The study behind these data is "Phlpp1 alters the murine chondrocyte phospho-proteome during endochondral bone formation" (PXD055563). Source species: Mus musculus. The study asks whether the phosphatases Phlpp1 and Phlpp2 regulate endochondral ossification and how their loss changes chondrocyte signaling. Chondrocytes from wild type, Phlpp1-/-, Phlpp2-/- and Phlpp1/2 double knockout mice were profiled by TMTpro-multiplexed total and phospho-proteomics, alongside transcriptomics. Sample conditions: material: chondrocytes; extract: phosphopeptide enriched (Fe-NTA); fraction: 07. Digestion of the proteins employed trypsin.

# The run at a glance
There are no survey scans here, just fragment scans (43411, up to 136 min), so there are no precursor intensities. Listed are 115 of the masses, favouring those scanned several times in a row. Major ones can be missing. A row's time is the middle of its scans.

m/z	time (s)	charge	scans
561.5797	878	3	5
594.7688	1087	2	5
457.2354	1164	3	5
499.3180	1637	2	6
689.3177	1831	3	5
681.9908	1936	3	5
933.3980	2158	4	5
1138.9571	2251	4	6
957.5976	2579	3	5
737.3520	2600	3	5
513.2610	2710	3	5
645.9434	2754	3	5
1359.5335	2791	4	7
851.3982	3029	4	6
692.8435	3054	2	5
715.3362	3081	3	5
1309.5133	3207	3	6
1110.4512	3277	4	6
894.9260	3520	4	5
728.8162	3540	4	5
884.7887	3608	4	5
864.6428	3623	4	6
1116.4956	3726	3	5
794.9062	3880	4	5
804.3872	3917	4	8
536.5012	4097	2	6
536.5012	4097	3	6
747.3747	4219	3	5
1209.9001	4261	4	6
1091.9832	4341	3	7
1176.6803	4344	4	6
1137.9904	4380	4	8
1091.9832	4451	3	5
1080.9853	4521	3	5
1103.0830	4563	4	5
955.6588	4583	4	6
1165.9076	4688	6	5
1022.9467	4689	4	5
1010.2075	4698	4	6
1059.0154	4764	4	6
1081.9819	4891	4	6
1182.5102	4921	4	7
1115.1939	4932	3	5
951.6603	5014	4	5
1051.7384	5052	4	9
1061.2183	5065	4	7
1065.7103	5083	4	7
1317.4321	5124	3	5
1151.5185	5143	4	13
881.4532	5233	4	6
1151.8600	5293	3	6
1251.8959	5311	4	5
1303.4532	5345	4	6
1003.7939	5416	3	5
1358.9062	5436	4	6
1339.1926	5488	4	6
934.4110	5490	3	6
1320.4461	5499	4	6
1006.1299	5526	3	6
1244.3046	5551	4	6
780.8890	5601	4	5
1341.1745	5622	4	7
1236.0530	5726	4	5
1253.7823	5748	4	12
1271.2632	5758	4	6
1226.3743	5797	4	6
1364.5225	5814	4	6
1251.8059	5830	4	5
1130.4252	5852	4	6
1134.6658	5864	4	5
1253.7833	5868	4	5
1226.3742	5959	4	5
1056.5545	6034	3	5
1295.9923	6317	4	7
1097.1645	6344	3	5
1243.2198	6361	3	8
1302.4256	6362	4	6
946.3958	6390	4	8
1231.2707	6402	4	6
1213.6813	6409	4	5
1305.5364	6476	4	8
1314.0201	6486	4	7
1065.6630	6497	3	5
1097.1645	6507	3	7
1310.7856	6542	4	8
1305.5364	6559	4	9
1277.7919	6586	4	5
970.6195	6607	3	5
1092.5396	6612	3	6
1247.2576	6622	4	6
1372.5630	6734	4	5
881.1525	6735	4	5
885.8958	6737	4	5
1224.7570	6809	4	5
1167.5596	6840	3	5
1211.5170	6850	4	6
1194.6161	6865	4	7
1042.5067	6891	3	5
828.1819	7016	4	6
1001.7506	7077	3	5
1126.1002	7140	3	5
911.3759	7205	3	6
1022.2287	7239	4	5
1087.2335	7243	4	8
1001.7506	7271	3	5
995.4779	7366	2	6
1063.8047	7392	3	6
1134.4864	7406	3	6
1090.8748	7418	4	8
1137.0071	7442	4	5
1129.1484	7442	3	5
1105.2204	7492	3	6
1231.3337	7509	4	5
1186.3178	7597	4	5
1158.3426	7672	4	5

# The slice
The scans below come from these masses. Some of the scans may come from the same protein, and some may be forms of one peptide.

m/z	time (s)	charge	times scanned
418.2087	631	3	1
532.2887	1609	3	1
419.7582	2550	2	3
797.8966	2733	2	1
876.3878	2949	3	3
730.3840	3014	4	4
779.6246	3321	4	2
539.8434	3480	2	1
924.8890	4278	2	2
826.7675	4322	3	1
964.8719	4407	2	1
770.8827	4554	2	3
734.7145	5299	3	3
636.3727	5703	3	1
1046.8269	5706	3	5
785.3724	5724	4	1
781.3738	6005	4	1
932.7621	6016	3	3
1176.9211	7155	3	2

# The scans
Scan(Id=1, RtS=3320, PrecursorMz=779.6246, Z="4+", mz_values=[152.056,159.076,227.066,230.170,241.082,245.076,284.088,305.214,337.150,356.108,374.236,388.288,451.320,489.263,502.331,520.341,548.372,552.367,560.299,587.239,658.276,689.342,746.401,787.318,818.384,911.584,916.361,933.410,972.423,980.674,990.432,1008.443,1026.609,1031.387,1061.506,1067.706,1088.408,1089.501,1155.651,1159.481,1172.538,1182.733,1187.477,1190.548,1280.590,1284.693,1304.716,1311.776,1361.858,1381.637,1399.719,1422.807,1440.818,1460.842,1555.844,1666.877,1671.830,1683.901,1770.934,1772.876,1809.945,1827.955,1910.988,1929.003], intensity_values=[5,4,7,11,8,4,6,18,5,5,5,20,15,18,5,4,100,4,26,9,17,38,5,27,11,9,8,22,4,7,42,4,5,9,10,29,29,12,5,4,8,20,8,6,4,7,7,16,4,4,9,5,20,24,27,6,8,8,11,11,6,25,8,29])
Sequence: [TMTpro]-S[Phospho]DAEEDGVTGSQDEEDSK[TMTpro]PK[TMTpro] (near certain)
Peak labels: y(1) = 451.32, y(2) = 548.37, y(3) = 980.67, y(4) = 1067.71, y(5) = 1182.73, y(6) = 1311.78, y(7) = 1440.82, y(8) = 1555.84, y(9) = 1683.90, y(10) = 1770.93, y(11) = 1827.96, y(12) = 1929.00, b(2) = 587.24, b(3) = 658.28, b(4) = 787.32, b(5) = 916.36, b(6) = 1031.39, b(7) = 1088.41, b(8) = 1187.48, y(7)-18 = 1422.81, y(9)-17 = 1666.88, y(11)-18 = 1809.95, y(12)-18 = 1910.99, b(2)-98 = 489.26, b(3)-98 = 560.30, b(4)-98 = 689.34, b(5)-98 = 818.38, b(6)-98 = 933.41, b(7)-98 = 990.43, b(8)-98 = 1089.50, b(9)-98 = 1190.55, a(8) = 1159.48, int(TG) = 159.08, int(ED-18) = 227.07, int(ED) = 245.08, int(SK[TMTpro]-18) = 502.33, int(SK[TMTpro]) = 520.34, cleaved tag = 305.21

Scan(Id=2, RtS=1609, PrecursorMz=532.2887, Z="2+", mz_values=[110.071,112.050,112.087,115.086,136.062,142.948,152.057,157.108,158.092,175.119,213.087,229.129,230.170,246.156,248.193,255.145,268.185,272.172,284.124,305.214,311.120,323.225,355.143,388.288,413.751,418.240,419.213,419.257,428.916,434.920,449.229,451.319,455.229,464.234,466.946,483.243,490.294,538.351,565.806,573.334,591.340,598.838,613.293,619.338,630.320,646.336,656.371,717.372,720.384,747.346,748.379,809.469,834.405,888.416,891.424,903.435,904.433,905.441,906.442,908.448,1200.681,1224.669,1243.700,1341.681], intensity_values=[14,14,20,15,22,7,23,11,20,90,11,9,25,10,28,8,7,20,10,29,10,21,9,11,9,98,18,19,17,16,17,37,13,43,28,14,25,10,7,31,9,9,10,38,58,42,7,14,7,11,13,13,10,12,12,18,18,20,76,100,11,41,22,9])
Sequence: [TMTpro]-EPDATAR (near certain)
Peak labels: y(1) = 175.12, y(2) = 246.16, y(4) = 418.24, y(6) = 630.32, b(3) = 646.34, b(4) = 717.37, y(1)-18 = 157.11, y(1)-17 = 158.09, y(2)-17 = 229.13, y(6)-17 = 613.29, int(PDA) = 284.12, imm. R-17 = 112.09, cleaved tag = 305.21

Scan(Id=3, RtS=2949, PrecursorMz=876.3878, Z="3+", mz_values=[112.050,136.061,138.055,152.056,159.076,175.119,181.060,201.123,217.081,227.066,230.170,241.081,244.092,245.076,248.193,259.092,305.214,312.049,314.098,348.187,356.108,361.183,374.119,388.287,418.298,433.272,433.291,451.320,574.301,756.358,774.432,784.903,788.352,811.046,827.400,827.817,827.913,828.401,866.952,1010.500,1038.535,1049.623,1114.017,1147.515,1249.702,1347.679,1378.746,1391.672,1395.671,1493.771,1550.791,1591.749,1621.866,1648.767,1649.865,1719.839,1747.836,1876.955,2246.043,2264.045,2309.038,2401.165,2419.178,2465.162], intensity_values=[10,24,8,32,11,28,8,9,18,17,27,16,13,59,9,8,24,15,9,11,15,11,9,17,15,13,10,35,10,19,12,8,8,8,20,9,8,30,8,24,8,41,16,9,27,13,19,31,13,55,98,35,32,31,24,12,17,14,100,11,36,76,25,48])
Sequence: [TMTpro]-QK[TMTpro]S[Phospho]DAEEDGVTGSQDEED (very likely)
Peak labels: b(1) = 433.27, b(2)^2 = 433.29, b(4)^2 = 574.30, b(6) = 1347.68, b(8) = 1591.75, b(9) = 1648.77, b(10) = 1747.84, y(2)-18 = 245.08, y(3)-18 = 374.12, b(4)-98 = 1049.62, b(6)-98 = 1249.70, b(7)-98 = 1378.75, b(8)-98 = 1493.77, b(9)-98 = 1550.79, b(10)-98 = 1649.87, a(10) = 1719.84, cleaved tag = 305.21

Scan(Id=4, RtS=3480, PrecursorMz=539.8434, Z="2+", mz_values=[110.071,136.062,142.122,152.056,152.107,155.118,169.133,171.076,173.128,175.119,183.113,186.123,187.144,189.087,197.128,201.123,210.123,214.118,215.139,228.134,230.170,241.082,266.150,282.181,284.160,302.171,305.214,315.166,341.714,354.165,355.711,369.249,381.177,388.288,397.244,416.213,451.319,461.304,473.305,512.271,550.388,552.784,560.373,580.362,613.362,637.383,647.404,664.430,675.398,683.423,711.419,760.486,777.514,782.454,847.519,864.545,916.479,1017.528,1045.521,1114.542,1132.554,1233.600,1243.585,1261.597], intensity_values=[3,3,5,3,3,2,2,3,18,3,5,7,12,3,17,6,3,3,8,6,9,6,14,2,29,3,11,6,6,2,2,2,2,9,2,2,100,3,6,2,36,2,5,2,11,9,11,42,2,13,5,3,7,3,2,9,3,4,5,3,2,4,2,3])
Sequence: LTSLNVK[TMTpro] (near certain)
Peak labels: y(1) = 451.32, y(2) = 550.39, y(3) = 664.43, y(4) = 777.51, y(5) = 864.55, b(2) = 215.14, b(3) = 302.17, y(3)-17 = 647.40, y(4)-17 = 760.49, y(5)-17 = 847.52, b(2)-18 = 197.13, b(3)-18 = 284.16, b(4)-18 = 397.24, b(5)-17 = 512.27, a(2) = 187.14, int(TS-18) = 171.08, int(SL-28) = 173.13, int(SL-18) = 183.11, int(NV-28) = 186.12, int(TS) = 189.09, int(SL) = 201.12, int(NV) = 214.12, int(LN) = 228.13, int(SLN) = 315.17, int(TSLN) = 416.21, cleaved tag = 305.21

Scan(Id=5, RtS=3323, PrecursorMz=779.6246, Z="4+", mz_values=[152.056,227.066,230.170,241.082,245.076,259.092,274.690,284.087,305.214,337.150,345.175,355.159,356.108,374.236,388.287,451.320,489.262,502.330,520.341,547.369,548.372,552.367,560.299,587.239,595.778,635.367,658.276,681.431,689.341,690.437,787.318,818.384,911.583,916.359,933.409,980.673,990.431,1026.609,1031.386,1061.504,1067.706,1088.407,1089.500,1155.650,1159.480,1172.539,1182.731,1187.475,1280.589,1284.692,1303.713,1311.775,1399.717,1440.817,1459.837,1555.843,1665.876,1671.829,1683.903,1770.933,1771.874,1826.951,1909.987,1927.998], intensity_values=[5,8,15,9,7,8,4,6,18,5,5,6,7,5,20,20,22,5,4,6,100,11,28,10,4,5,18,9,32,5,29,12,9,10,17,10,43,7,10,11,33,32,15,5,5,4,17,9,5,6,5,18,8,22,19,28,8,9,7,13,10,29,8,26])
Same precursor as scan 1 and at about the same time. Recurring here: that scan's y(3), y(4), y(5), y(6), y(7), y(8), y(9) and y(10).
Sequence: [TMTpro]-S[Phospho]DAEEDGVTGSQDEEDSK[TMTpro]PK[TMTpro] (near certain)
Peak labels: y(1) = 451.32, y(2) = 548.37, y(2)^2 = 274.69, y(3) = 980.67, y(4) = 1067.71, y(5) = 1182.73, y(6) = 1311.78, y(7) = 1440.82, y(8) = 1555.84, y(9) = 1683.90, y(10) = 1770.93, b(2) = 587.24, b(3) = 658.28, b(4) = 787.32, b(5) = 916.36, b(6) = 1031.39, b(7) = 1088.41, b(8) = 1187.48, b(2)-98 = 489.26, b(3)-98 = 560.30, b(4)-98 = 689.34, b(5)-98 = 818.38, b(6)-98 = 933.41, b(7)-98 = 990.43, b(8)-98 = 1089.50, a(8) = 1159.48, int(ED-18) = 227.07, int(EE-18) = 241.08, int(ED) = 245.08, int(EE) = 259.09, int(VTGS) = 345.18, int(SK[TMTpro]-18) = 502.33, int(SK[TMTpro]) = 520.34, int(DSK[TMTpro]) = 635.37, cleaved tag = 305.21

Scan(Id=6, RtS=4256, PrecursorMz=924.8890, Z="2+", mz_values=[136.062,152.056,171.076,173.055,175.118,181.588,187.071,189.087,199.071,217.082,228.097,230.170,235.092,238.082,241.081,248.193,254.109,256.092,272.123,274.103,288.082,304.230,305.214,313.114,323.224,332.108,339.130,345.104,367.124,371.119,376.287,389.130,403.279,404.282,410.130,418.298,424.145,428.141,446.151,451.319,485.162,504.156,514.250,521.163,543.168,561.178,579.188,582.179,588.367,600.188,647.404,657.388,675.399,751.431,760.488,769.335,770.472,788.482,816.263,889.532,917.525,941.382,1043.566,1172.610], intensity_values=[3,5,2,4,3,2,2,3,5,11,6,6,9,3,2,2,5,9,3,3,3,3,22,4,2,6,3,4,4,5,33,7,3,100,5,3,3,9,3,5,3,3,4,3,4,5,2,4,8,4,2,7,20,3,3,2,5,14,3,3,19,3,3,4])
Sequence: [TMTpro]-VPSSLEGS[Phospho]EGDGDTD (very likely); or [TMTpro]-VPSSLEGSEGDGDT[Phospho]D (long shot)
Too few site-determining ions to place the modification firmly.
Peak labels for the first candidate: y(2) = 235.09, y(6) = 579.19, b(1) = 404.28, b(3) = 588.37, b(4) = 675.40, b(5) = 788.48, b(6) = 917.53, y(2)-18 = 217.08, y(3)-18 = 332.11, y(4)-18 = 389.13, y(5)-18 = 504.16, y(6)-18 = 561.18, b(4)-18 = 657.39, b(5)-18 = 770.47, b(8)-98 = 1043.57, b(9)-98 = 1172.61, a(1) = 376.29, a(4) = 647.40, a(5) = 760.49, a(6) = 889.53, int(GD) = 173.06, int(EG) = 187.07, int(GDT-18) = 256.09, int(PSS) = 272.12, int(GDT) = 274.10, int(DGD) = 288.08, int(GDGD) = 345.10, int(PSSLE) = 514.25, cleaved tag = 305.21

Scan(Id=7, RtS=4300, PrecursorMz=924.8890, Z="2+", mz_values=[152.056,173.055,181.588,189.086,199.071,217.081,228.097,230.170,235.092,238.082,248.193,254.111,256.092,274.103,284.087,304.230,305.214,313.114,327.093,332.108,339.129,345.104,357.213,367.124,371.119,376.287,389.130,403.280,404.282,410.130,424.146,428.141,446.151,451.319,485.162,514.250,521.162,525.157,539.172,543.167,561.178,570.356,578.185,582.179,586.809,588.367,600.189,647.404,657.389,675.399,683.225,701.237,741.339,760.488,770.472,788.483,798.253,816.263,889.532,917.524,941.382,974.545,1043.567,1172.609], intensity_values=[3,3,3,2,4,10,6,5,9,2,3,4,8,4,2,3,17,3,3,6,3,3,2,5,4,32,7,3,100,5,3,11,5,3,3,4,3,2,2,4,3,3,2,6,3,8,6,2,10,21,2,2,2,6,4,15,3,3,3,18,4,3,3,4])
Same precursor as scan 6. Shared peaks include scan 6's b(1), b(3), b(4), b(5), b(6) and y(2).
Sequence: [TMTpro]-VPSSLEGS[Phospho]EGDGDTD (very likely); or [TMTpro]-VPSSLEGSEGDGDT[Phospho]D (long shot)
Too few site-determining ions to place the modification firmly.
Peak labels for the first candidate: y(2) = 235.09, b(1) = 404.28, b(3) = 588.37, b(4) = 675.40, b(5) = 788.48, b(6) = 917.52, b(7) = 974.55, y(2)-18 = 217.08, y(3)-18 = 332.11, y(4)-18 = 389.13, y(6)-18 = 561.18, b(3)-18 = 570.36, b(4)-18 = 657.39, b(5)-18 = 770.47, b(8)-98 = 1043.57, b(9)-98 = 1172.61, a(1) = 376.29, a(4) = 647.40, a(5) = 760.49, a(6) = 889.53, int(GD) = 173.06, int(GDT-18) = 256.09, int(GDT) = 274.10, int(GDGD) = 345.10, int(PSSLE) = 514.25, cleaved tag = 305.21

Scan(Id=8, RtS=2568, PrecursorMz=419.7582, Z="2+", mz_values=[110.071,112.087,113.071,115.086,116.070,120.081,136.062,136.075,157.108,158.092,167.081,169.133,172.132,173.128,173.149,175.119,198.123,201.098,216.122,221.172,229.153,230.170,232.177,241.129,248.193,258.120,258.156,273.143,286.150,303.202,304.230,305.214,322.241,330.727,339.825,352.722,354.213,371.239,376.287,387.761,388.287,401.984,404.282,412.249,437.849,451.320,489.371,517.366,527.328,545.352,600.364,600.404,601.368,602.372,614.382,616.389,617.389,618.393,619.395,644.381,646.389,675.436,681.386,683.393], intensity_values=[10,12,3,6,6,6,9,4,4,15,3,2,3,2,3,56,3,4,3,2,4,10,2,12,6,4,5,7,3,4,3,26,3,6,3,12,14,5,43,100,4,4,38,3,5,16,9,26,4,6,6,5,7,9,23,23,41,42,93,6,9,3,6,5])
Sequence: no confident match

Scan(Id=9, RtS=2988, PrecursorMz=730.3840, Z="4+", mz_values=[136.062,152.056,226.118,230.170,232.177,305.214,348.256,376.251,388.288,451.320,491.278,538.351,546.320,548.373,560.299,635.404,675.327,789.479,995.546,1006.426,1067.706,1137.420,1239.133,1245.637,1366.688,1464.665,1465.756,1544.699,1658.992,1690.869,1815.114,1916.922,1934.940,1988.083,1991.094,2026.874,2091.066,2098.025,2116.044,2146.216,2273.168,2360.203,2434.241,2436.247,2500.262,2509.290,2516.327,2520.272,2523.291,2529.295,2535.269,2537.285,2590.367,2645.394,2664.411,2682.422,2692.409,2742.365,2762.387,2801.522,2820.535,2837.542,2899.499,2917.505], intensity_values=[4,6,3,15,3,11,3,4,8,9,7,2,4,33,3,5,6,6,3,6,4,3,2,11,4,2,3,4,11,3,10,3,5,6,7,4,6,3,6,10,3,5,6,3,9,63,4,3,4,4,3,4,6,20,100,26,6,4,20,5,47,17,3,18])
Sequence: [TMTpro]-ADS[Phospho]DSEDK[TMTpro]GEESK[TMTpro]PK[TMTpro] (very likely); or [TMTpro]-ADSDS[Phospho]EDK[TMTpro]GEESK[TMTpro]PK[TMTpro] (long shot)
Too few site-determining ions to place the modification firmly.
Peak labels for the first candidate: y(1) = 451.32, y(2) = 548.37, y(4) = 1067.71, y(8) = 1815.11, y(11) = 2146.22, b(1) = 376.25, b(2) = 491.28, b(3)-98 = 560.30, b(4)-98 = 675.33, b(7)-98 = 1006.43, b(13)-98 = 2273.17, a(1) = 348.26, cleaved tag = 305.21

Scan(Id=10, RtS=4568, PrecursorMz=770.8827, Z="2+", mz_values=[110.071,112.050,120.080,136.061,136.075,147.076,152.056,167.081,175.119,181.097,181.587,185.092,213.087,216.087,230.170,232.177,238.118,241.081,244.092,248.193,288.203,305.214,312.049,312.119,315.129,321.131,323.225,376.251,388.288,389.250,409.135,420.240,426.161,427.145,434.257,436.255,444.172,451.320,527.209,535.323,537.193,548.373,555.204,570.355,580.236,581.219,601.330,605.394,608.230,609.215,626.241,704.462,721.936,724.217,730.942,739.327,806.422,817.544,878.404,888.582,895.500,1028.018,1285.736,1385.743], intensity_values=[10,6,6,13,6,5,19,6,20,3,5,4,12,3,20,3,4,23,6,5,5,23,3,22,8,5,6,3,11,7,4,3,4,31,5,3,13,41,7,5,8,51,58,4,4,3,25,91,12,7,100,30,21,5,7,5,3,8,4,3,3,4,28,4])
Sequence: [Acetyl]-S[Phospho]EADQALVGPK[TMTpro] (near certain)
Peak labels: y(1) = 451.32, y(2) = 548.37, y(3) = 605.39, y(4) = 704.46, y(5) = 817.54, y(6) = 888.58, b(6) = 724.22, b(2)-98 = 241.08, b(3)-98 = 312.12, b(4)-98 = 427.15, b(5)-98 = 555.20, b(6)-98 = 626.24, b(7)-98 = 739.33, int(DQ) = 244.09, int(ADQ) = 315.13, int(EADQ) = 444.17, cleaved tag = 305.21

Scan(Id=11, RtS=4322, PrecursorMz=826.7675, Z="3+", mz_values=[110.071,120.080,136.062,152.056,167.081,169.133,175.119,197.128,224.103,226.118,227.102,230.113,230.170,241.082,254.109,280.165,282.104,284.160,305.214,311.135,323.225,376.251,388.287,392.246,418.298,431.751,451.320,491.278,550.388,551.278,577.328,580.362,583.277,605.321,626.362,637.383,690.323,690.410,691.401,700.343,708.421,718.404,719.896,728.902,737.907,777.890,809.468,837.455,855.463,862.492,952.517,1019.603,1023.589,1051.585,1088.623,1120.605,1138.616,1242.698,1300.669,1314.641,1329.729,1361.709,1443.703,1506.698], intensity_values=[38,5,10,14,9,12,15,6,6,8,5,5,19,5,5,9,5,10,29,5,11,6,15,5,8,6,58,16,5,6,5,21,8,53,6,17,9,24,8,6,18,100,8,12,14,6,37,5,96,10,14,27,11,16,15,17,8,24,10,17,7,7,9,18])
Sequence: [TMTpro]-ADNLHPVSPGS[Phospho]PLTQEK[TMTpro] (near certain)
Peak labels: y(1) = 451.32, y(2) = 580.36, y(3) = 708.42, y(4) = 809.47, y(6) = 1019.60, b(1) = 376.25, b(2) = 491.28, b(3) = 605.32, b(4) = 718.40, b(5) = 855.46, b(6) = 952.52, b(7) = 1051.59, b(8) = 1138.62, y(3)-18 = 690.41, y(7)-98 = 1088.62, y(9)-98 = 1242.70, y(10)-98 = 1329.73, b(5)-18 = 837.46, b(8)-18 = 1120.61, b(11)-98 = 1361.71, a(3) = 577.33, a(7) = 1023.59, int(PV-28) = 169.13, int(PV) = 197.13, int(TQ) = 230.11, int(PVS) = 284.16, imm. H = 110.07, cleaved tag = 305.21

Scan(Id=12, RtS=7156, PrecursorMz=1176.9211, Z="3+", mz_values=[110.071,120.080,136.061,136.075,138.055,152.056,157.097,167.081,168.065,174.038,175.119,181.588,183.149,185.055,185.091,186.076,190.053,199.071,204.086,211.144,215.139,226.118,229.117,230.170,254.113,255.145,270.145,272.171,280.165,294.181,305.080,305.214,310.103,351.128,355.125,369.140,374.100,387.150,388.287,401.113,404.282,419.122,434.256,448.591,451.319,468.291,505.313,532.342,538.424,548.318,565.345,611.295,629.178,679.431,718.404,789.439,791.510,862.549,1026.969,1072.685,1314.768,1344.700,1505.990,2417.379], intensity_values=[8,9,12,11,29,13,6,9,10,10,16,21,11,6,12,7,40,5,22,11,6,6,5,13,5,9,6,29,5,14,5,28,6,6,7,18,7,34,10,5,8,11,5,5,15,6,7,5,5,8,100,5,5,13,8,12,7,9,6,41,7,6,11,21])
Sequence: [Acetyl]-M[Oxidation]DNPSSDPLPSTLS[Phospho]GEEEK[TMTpro]PLALLPPVPR (long shot); or [Acetyl]-M[Oxidation]DNPSSDPLPS[Phospho]TLSGEEEK[TMTpro]PLALLPPVPR (long shot); or [Acetyl]-M[Oxidation]DNPSSDPLPST[Phospho]LSGEEEK[TMTpro]PLALLPPVPR (long shot); or [Acetyl]-M[Oxidation]DNPSS[Phospho]DPLPSTLSGEEEK[TMTpro]PLALLPPVPR (long shot)
Too few site-determining ions to place the modification firmly.
Peak labels for the first candidate: y(1) = 175.12, y(2) = 272.17, y(4) = 468.29, y(5) = 565.35, y(7) = 791.51, y(8) = 862.55, y(10) = 1072.69, b(1) = 190.05, b(2) = 305.08, b(3) = 419.12, y(2)-17 = 255.15, y(5)-17 = 548.32, b(3)-64 = 355.13, b(3)-18 = 401.11, int(PPV) = 294.18, int(PSSD) = 387.15, cleaved tag = 305.21

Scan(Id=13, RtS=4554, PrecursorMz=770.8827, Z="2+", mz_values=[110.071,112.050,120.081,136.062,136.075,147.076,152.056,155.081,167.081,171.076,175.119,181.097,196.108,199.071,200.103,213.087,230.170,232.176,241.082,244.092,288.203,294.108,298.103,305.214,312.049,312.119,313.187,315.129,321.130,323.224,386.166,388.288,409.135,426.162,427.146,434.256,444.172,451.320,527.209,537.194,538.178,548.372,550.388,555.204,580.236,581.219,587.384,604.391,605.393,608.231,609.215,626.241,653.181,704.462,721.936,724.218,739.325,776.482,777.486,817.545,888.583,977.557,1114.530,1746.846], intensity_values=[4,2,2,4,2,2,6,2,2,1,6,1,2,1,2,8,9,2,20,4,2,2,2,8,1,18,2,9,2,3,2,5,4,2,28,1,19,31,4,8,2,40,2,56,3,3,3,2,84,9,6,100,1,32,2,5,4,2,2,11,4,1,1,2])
Same precursor as scan 10 and at about the same time. Recurring here: scan 10's b(6), y(1), y(2), y(3), y(4), y(5) and y(6).
Sequence: [Acetyl]-S[Phospho]EADQALVGPK[TMTpro] (near certain)
Peak labels: y(1) = 451.32, y(2) = 548.37, y(3) = 605.39, y(4) = 704.46, y(5) = 817.55, y(6) = 888.58, b(5) = 653.18, b(6) = 724.22, y(3)-18 = 587.38, b(2)-98 = 241.08, b(3)-98 = 312.12, b(4)-98 = 427.15, b(5)-98 = 555.20, b(6)-98 = 626.24, b(7)-98 = 739.33, int(GP) = 155.08, int(QA) = 200.10, int(DQ) = 244.09, int(QAL) = 313.19, int(ADQ) = 315.13, int(ADQA) = 386.17, int(EADQ) = 444.17, cleaved tag = 305.21

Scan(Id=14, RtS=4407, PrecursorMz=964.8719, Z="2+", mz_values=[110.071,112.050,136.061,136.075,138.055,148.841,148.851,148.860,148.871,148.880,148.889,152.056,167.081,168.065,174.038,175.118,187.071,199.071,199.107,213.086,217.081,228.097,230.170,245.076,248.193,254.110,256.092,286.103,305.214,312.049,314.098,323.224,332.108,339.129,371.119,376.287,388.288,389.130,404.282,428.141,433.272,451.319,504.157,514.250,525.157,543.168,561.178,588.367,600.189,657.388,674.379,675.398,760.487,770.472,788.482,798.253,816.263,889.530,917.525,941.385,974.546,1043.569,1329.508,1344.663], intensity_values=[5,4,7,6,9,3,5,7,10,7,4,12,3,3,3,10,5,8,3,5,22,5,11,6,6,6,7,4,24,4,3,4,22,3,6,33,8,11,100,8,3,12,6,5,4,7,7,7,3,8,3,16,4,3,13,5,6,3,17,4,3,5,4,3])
Compared with scan 6, this peptide measures about 79.97 Da heavier. Recurring here: that scan's b(1), b(3), b(4), b(5) and b(6).
Sequence: [TMTpro]-VPSSLEGS[Phospho]EGDGDT[Phospho]D (near certain)
Peak labels: b(1) = 404.28, b(3) = 588.37, b(4) = 675.40, b(5) = 788.48, b(6) = 917.53, b(7) = 974.55, y(2)-98 = 217.08, y(3)-98 = 332.11, y(4)-98 = 389.13, y(5)-98 = 504.16, y(6)-98 = 561.18, b(4)-18 = 657.39, b(5)-18 = 770.47, b(8)-98 = 1043.57, b(11)-98 = 1344.66, a(1) = 376.29, a(5) = 760.49, a(6) = 889.53, int(EG) = 187.07, int(PSSLE) = 514.25, cleaved tag = 305.21

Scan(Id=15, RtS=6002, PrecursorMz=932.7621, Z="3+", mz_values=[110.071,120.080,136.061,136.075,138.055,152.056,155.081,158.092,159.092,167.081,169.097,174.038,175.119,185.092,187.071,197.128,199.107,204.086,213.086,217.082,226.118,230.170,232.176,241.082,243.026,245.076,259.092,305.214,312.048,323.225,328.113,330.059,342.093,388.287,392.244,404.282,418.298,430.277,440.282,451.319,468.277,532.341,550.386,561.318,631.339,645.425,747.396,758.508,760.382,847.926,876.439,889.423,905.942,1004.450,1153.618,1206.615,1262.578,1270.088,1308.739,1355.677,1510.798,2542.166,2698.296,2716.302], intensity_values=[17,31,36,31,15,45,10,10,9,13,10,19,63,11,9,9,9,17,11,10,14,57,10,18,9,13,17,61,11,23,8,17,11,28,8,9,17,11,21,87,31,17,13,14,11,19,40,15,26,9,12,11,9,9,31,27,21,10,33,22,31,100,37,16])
Sequence: [TMTpro]-YYEEDS[Phospho]DSDK[TMTpro]EWMAALR (near certain)
Peak labels: y(1) = 175.12, y(4) = 430.28, y(5) = 561.32, y(6) = 747.40, y(7) = 876.44, y(8) = 1308.74, y(10) = 1510.80, b(1) = 468.28, b(2) = 631.34, b(3) = 760.38, b(4) = 889.42, b(5) = 1004.45, y(1)-17 = 158.09, y(12)-98^2 = 847.93, a(1) = 440.28, imm. Y = 136.08, imm. W = 159.09, cleaved tag = 305.21

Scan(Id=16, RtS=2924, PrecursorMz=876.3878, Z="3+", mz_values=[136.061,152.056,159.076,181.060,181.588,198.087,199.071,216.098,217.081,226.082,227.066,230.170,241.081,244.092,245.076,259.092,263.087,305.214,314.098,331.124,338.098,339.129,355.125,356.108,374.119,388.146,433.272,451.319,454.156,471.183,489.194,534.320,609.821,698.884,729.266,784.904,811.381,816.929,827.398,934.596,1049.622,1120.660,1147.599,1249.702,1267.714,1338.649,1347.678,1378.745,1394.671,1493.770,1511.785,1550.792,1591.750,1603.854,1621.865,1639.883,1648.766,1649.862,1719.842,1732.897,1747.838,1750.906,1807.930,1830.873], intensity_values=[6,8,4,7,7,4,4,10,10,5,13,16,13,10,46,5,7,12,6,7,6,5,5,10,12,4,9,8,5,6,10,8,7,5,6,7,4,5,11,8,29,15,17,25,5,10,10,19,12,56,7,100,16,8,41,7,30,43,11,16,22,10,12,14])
Same precursor as scan 3 and at about the same time. Recurring here: that scan's b(1), b(6), b(8), b(9) and b(10).
Sequence: [TMTpro]-QK[TMTpro]S[Phospho]DAEEDGVTGSQDEED (near certain)
Peak labels: y(2) = 263.09, b(1) = 433.27, b(4) = 1147.60, b(5)^2 = 609.82, b(6) = 1347.68, b(8) = 1591.75, b(9) = 1648.77, b(10) = 1747.84, y(2)-18 = 245.08, y(3)-18 = 374.12, b(3)-98 = 934.60, b(4)-98 = 1049.62, b(5)-98 = 1120.66, b(6)-98 = 1249.70, b(7)-98 = 1378.75, b(8)-98 = 1493.77, b(9)-98 = 1550.79, b(10)-98 = 1649.86, b(11)-98 = 1750.91, b(11)-18 = 1830.87, b(12)-98 = 1807.93, a(10) = 1719.84, int(TG) = 159.08, int(SQ-18) = 198.09, int(SQ) = 216.10, int(EE-18) = 241.08, int(QD) = 244.09, int(EE) = 259.09, int(SQD) = 331.12, int(GSQD) = 388.15, cleaved tag = 305.21

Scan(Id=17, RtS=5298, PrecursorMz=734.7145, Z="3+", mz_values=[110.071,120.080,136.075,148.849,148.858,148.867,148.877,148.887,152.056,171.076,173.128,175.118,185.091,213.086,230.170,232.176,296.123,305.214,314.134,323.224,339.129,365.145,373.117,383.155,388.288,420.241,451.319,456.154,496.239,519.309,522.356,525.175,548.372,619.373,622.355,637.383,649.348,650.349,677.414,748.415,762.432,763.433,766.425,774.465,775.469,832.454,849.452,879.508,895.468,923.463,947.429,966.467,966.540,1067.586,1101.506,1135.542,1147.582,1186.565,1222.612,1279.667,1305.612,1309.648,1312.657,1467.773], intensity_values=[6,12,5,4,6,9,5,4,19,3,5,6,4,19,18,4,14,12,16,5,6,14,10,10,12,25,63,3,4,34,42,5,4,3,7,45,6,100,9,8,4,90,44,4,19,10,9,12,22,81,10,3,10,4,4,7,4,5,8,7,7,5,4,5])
Sequence: [TMTpro]-DVMIC[Carbamidomethyl]PDTSLEDAK[TMTpro] (near certain)
Peak labels: y(1) = 451.32, y(2) = 522.36, y(3) = 637.38, y(4) = 766.43, y(5) = 879.51, y(6) = 966.54, y(7) = 1067.59, y(9) = 1279.67, b(1) = 420.24, b(2) = 519.31, b(3) = 650.35, b(4) = 763.43, b(5) = 923.46, b(7) = 1135.54, y(3)-18 = 619.37, y(4)-18 = 748.42, b(9)-18 = 1305.61, a(3) = 622.36, a(5) = 895.47, int(PD-28) = 185.09, int(PD) = 213.09, int(PDT-18) = 296.12, int(PDT) = 314.13, int(C[Carbamidomethyl]PD) = 373.12, cleaved tag = 305.21

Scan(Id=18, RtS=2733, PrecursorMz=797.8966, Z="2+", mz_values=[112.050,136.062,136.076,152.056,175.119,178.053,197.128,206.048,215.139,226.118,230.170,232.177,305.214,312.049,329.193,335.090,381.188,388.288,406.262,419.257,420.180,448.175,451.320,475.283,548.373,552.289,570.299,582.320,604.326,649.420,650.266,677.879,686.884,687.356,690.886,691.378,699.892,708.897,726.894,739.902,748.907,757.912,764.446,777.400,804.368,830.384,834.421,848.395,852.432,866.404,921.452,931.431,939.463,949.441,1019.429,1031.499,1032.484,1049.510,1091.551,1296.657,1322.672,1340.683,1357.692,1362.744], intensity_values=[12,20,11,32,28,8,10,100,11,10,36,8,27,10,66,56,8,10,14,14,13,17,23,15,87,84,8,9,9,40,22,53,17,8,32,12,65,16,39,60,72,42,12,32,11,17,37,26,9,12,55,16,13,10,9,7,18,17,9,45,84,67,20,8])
Sequence: [TMTpro]-TS[Phospho]EEDTPK[TMTpro] (near certain)
Peak labels: y(1) = 451.32, y(2) = 548.37, y(3) = 649.42, y(4) = 764.45, b(1) = 406.26, y(7)-98 = 1091.55, b(2)-98 = 475.28, b(3)-98 = 604.33, b(5)-98 = 848.40, b(6)-98 = 949.44, parent-98^2 = 748.91, cleaved tag = 305.21

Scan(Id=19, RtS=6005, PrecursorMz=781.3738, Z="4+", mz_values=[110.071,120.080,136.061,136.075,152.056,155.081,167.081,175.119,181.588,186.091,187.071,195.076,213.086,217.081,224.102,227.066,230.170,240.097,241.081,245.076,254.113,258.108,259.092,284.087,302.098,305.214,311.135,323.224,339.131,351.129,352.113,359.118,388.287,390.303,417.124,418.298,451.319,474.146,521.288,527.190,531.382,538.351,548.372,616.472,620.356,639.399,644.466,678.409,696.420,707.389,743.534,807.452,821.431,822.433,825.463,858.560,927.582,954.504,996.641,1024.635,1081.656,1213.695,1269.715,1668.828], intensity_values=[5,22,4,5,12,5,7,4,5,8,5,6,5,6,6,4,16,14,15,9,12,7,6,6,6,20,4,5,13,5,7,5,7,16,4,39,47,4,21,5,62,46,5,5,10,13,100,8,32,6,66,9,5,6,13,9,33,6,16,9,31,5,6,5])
Sequence: [TMTpro]-ILLVDS[Phospho]PGMGDGEDEQQEEGTSK[TMTpro] (near certain)
Peak labels: y(1) = 451.32, y(2) = 538.35, y(3) = 639.40, y(4) = 696.42, y(5) = 825.46, y(6) = 954.50, b(1) = 418.30, b(2) = 531.38, b(3) = 644.47, b(4) = 743.53, b(5) = 858.56, y(4)-18 = 678.41, y(5)-18 = 807.45, b(6)-98 = 927.58, b(7)-98 = 1024.64, b(8)-98 = 1081.66, b(10)-98 = 1269.72, a(1) = 390.30, a(3) = 616.47, int(PG) = 155.08, int(GE) = 187.07, int(ED-28) = 217.08, int(ED-18) = 227.07, int(EQ-18) = 240.10, int(EE-18) = 241.08, int(ED) = 245.08, int(EQ) = 258.11, int(EE) = 259.09, int(DGE-18) = 284.09, int(DGE) = 302.10, int(GDGE) = 359.12, int(DGED) = 417.12, cleaved tag = 305.21

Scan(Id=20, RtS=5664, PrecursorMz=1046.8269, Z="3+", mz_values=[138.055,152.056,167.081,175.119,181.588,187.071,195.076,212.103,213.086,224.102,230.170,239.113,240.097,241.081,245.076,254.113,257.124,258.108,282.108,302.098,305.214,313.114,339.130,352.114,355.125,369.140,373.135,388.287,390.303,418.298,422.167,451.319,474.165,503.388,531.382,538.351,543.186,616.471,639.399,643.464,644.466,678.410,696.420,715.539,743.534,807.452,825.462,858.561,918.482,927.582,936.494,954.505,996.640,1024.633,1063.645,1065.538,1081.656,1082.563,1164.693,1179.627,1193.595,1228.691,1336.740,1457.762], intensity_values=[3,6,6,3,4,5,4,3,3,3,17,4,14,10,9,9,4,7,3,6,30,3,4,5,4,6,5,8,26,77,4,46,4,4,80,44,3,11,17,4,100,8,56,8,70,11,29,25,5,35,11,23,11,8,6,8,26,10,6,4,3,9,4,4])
Against scan 19, the neutral mass is about 15.99 Da heavier. Shared peaks include that scan's b(4), b(5), y(1), y(2), y(3), y(4), y(5) and y(6).
Sequence: [TMTpro]-ILLVDS[Phospho]PGM[Oxidation]GDGEDEQQEEGTSK[TMTpro] (near certain)
Peak labels: y(1) = 451.32, y(2) = 538.35, y(3) = 639.40, y(4) = 696.42, y(5) = 825.46, y(6) = 954.51, y(7) = 1082.56, b(1) = 418.30, b(2) = 531.38, b(3) = 644.47, b(4) = 743.53, b(5) = 858.56, b(8) = 1179.63, y(4)-18 = 678.41, y(5)-18 = 807.45, y(6)-18 = 936.49, y(7)-17 = 1065.54, y(8)-17 = 1193.60, b(6)-98 = 927.58, b(7)-98 = 1024.63, b(8)-98 = 1081.66, b(9)-98 = 1228.69, b(12)-98 = 1457.76, a(1) = 390.30, a(2) = 503.39, a(3) = 616.47, a(4) = 715.54, int(GE) = 187.07, int(EQ-18) = 240.10, int(ED) = 245.08, int(QQ) = 257.12, int(EQ) = 258.11, int(DGE) = 302.10, int(DEQ-18) = 355.13, int(DEQ) = 373.14, int(PGM[Oxidation]GD) = 474.17, cleaved tag = 305.21

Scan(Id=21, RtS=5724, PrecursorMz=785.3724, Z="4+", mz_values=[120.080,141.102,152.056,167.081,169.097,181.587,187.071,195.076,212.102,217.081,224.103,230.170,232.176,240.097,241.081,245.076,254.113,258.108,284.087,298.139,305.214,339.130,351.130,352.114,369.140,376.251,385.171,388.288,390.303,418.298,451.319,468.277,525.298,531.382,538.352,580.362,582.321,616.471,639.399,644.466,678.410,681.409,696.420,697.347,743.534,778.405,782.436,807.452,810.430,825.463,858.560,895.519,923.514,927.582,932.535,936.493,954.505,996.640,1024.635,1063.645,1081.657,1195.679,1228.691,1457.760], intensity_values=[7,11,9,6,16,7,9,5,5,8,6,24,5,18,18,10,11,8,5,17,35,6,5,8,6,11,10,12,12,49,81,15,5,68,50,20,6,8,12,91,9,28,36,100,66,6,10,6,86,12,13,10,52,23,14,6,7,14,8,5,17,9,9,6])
The same neutral mass as scan 20, at another charge. Shared peaks include scan 20's b(4), b(5), y(1), y(2), y(3), y(4), y(5) and y(6).
Sequence: [TMTpro]-ILLVDS[Phospho]PGM[Oxidation]GDGEDEQQEEGTSK[TMTpro] (near certain)
Peak labels: y(1) = 451.32, y(2) = 538.35, y(3) = 639.40, y(4) = 696.42, y(5) = 825.46, y(6) = 954.51, b(1) = 418.30, b(2) = 531.38, b(3) = 644.47, b(4) = 743.53, b(5) = 858.56, y(4)-18 = 678.41, y(5)-18 = 807.45, y(6)-18 = 936.49, b(6)-98 = 927.58, b(7)-98 = 1024.64, b(8)-98 = 1081.66, b(9)-98 = 1228.69, b(12)-98 = 1457.76, a(1) = 390.30, a(3) = 616.47, int(GE) = 187.07, int(ED-28) = 217.08, int(EQ-18) = 240.10, int(ED) = 245.08, int(EQ) = 258.11, cleaved tag = 305.21

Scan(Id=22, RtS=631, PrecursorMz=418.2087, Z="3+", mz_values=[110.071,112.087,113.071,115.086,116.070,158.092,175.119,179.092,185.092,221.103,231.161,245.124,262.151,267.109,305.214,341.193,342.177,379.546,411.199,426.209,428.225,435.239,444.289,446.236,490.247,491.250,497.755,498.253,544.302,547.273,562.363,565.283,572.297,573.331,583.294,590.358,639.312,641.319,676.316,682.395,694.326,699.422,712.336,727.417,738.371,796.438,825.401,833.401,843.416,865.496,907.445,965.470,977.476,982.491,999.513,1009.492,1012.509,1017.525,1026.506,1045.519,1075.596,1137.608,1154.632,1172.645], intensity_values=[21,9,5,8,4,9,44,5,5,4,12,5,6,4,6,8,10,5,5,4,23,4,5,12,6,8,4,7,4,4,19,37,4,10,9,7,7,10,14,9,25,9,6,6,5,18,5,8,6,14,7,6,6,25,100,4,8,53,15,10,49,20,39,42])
Sequence: [TMTpro]-REHS[Phospho]PSR (near certain)
Peak labels: y(1) = 175.12, y(2) = 262.15, b(1)^2 = 231.16, b(2) = 590.36, b(3) = 727.42, y(1)-17 = 158.09, y(2)-17 = 245.12, y(3)-18 = 341.19, y(3)-17 = 342.18, y(4)-98 = 428.23, y(5)-98 = 565.28, y(6)-98 = 694.33, b(2)-17 = 573.33, b(4)-98 = 796.44, a(2) = 562.36, a(3) = 699.42, imm. H = 110.07, imm. R-17 = 112.09, cleaved tag = 305.21

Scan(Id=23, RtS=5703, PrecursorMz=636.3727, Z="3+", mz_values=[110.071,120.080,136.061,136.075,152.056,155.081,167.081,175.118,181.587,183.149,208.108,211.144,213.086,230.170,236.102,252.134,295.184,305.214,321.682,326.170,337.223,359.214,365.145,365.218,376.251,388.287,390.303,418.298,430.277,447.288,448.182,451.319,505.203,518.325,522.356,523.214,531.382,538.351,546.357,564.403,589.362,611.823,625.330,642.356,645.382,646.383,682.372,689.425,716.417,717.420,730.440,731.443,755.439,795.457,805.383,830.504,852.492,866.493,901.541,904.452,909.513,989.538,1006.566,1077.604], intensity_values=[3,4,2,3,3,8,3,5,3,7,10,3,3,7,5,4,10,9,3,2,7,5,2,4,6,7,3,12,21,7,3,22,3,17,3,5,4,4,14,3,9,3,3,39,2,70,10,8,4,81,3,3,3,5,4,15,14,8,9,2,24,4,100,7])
Sequence: [TMTpro]-AAAAGALAPGPLPDLAAR (near certain)
Peak labels: y(1) = 175.12, y(4) = 430.28, y(6) = 642.36, y(6)^2 = 321.68, y(7) = 755.44, y(8) = 852.49, y(9) = 909.51, y(10) = 1006.57, y(11) = 1077.60, b(1) = 376.25, b(2) = 447.29, b(3) = 518.33, b(4) = 589.36, b(5) = 646.38, b(6) = 717.42, b(7) = 830.50, b(8) = 901.54, y(6)-17 = 625.33, y(10)-17 = 989.54, a(6) = 689.43, int(PG) = 155.08, int(PL-28) = 183.15, int(PL) = 211.14, int(PD) = 213.09, int(PGP) = 252.13, int(LPD) = 326.17, int(PGPL) = 365.22, cleaved tag = 305.21

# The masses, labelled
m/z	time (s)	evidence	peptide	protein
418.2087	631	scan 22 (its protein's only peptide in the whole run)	[TMTpro]-REHS[Phospho]PSR	Prpf38b (rests on one peptide)
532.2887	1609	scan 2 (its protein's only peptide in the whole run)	[TMTpro]-EPDATAR	Trnt1 (rests on one peptide)
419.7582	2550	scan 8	unknown	-
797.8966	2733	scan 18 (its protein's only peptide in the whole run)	[TMTpro]-TS[Phospho]EEDTPK[TMTpro]	Ing5 (rests on one peptide)
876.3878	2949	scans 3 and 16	[TMTpro]-QK[TMTpro]S[Phospho]DAEEDGVTGSQDEED	Canx
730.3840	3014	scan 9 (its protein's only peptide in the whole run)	[TMTpro]-ADS[Phospho]DSEDK[TMTpro]GEESK[TMTpro]PK[TMTpro] (site uncertain)	Cbx1 (rests on one peptide)
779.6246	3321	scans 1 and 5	[TMTpro]-S[Phospho]DAEEDGVTGSQDEEDSK[TMTpro]PK[TMTpro]	Canx
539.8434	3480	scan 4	LTSLNVK[TMTpro]	Ptbp1 (or a close relative)
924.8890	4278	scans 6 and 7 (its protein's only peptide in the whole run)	[TMTpro]-VPSSLEGS[Phospho]EGDGDTD (site uncertain)	Pus1 (rests on one peptide)
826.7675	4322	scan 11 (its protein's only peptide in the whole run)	[TMTpro]-ADNLHPVSPGS[Phospho]PLTQEK[TMTpro]	Traf1 (rests on one peptide)
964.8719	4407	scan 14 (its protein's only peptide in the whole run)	[TMTpro]-VPSSLEGS[Phospho]EGDGDT[Phospho]D	Pus1 (rests on one peptide)
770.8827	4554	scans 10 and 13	[Acetyl]-S[Phospho]EADQALVGPK[TMTpro]	Gtf3c4
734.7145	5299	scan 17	[TMTpro]-DVMIC[Carbamidomethyl]PDTSLEDAK[TMTpro]	Park7
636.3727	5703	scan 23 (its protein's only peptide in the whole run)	[TMTpro]-AAAAGALAPGPLPDLAAR	Uap1l1 (rests on one peptide)
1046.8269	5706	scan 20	[TMTpro]-ILLVDS[Phospho]PGM[Oxidation]GDGEDEQQEEGTSK[TMTpro]	Gtf3c4
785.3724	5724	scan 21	[TMTpro]-ILLVDS[Phospho]PGM[Oxidation]GDGEDEQQEEGTSK[TMTpro]	Gtf3c4
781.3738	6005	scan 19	[TMTpro]-ILLVDS[Phospho]PGMGDGEDEQQEEGTSK[TMTpro]	Gtf3c4
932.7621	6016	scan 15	[TMTpro]-YYEEDS[Phospho]DSDK[TMTpro]EWMAALR	Pja1
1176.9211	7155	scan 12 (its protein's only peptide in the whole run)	[Acetyl]-M[Oxidation]DNPSSDPLPSTLS[Phospho]GEEEK[TMTpro]PLALLPPVPR (only a guess)	Znf524, if the peptide is right (rests on one peptide)

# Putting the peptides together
- Scans 1, 3, 5 and 16: 2 peptides of Calnexin (Canx, P35564). These scans cover residues 551-572 of its 591 residues.
- Scans 10, 13, 19, 20 and 21: 2 peptides of General transcription factor 3C polypeptide 4 (Gtf3c4, Q8BMQ2). These scans cover residues 2-12 and 602-624 of its 817 residues.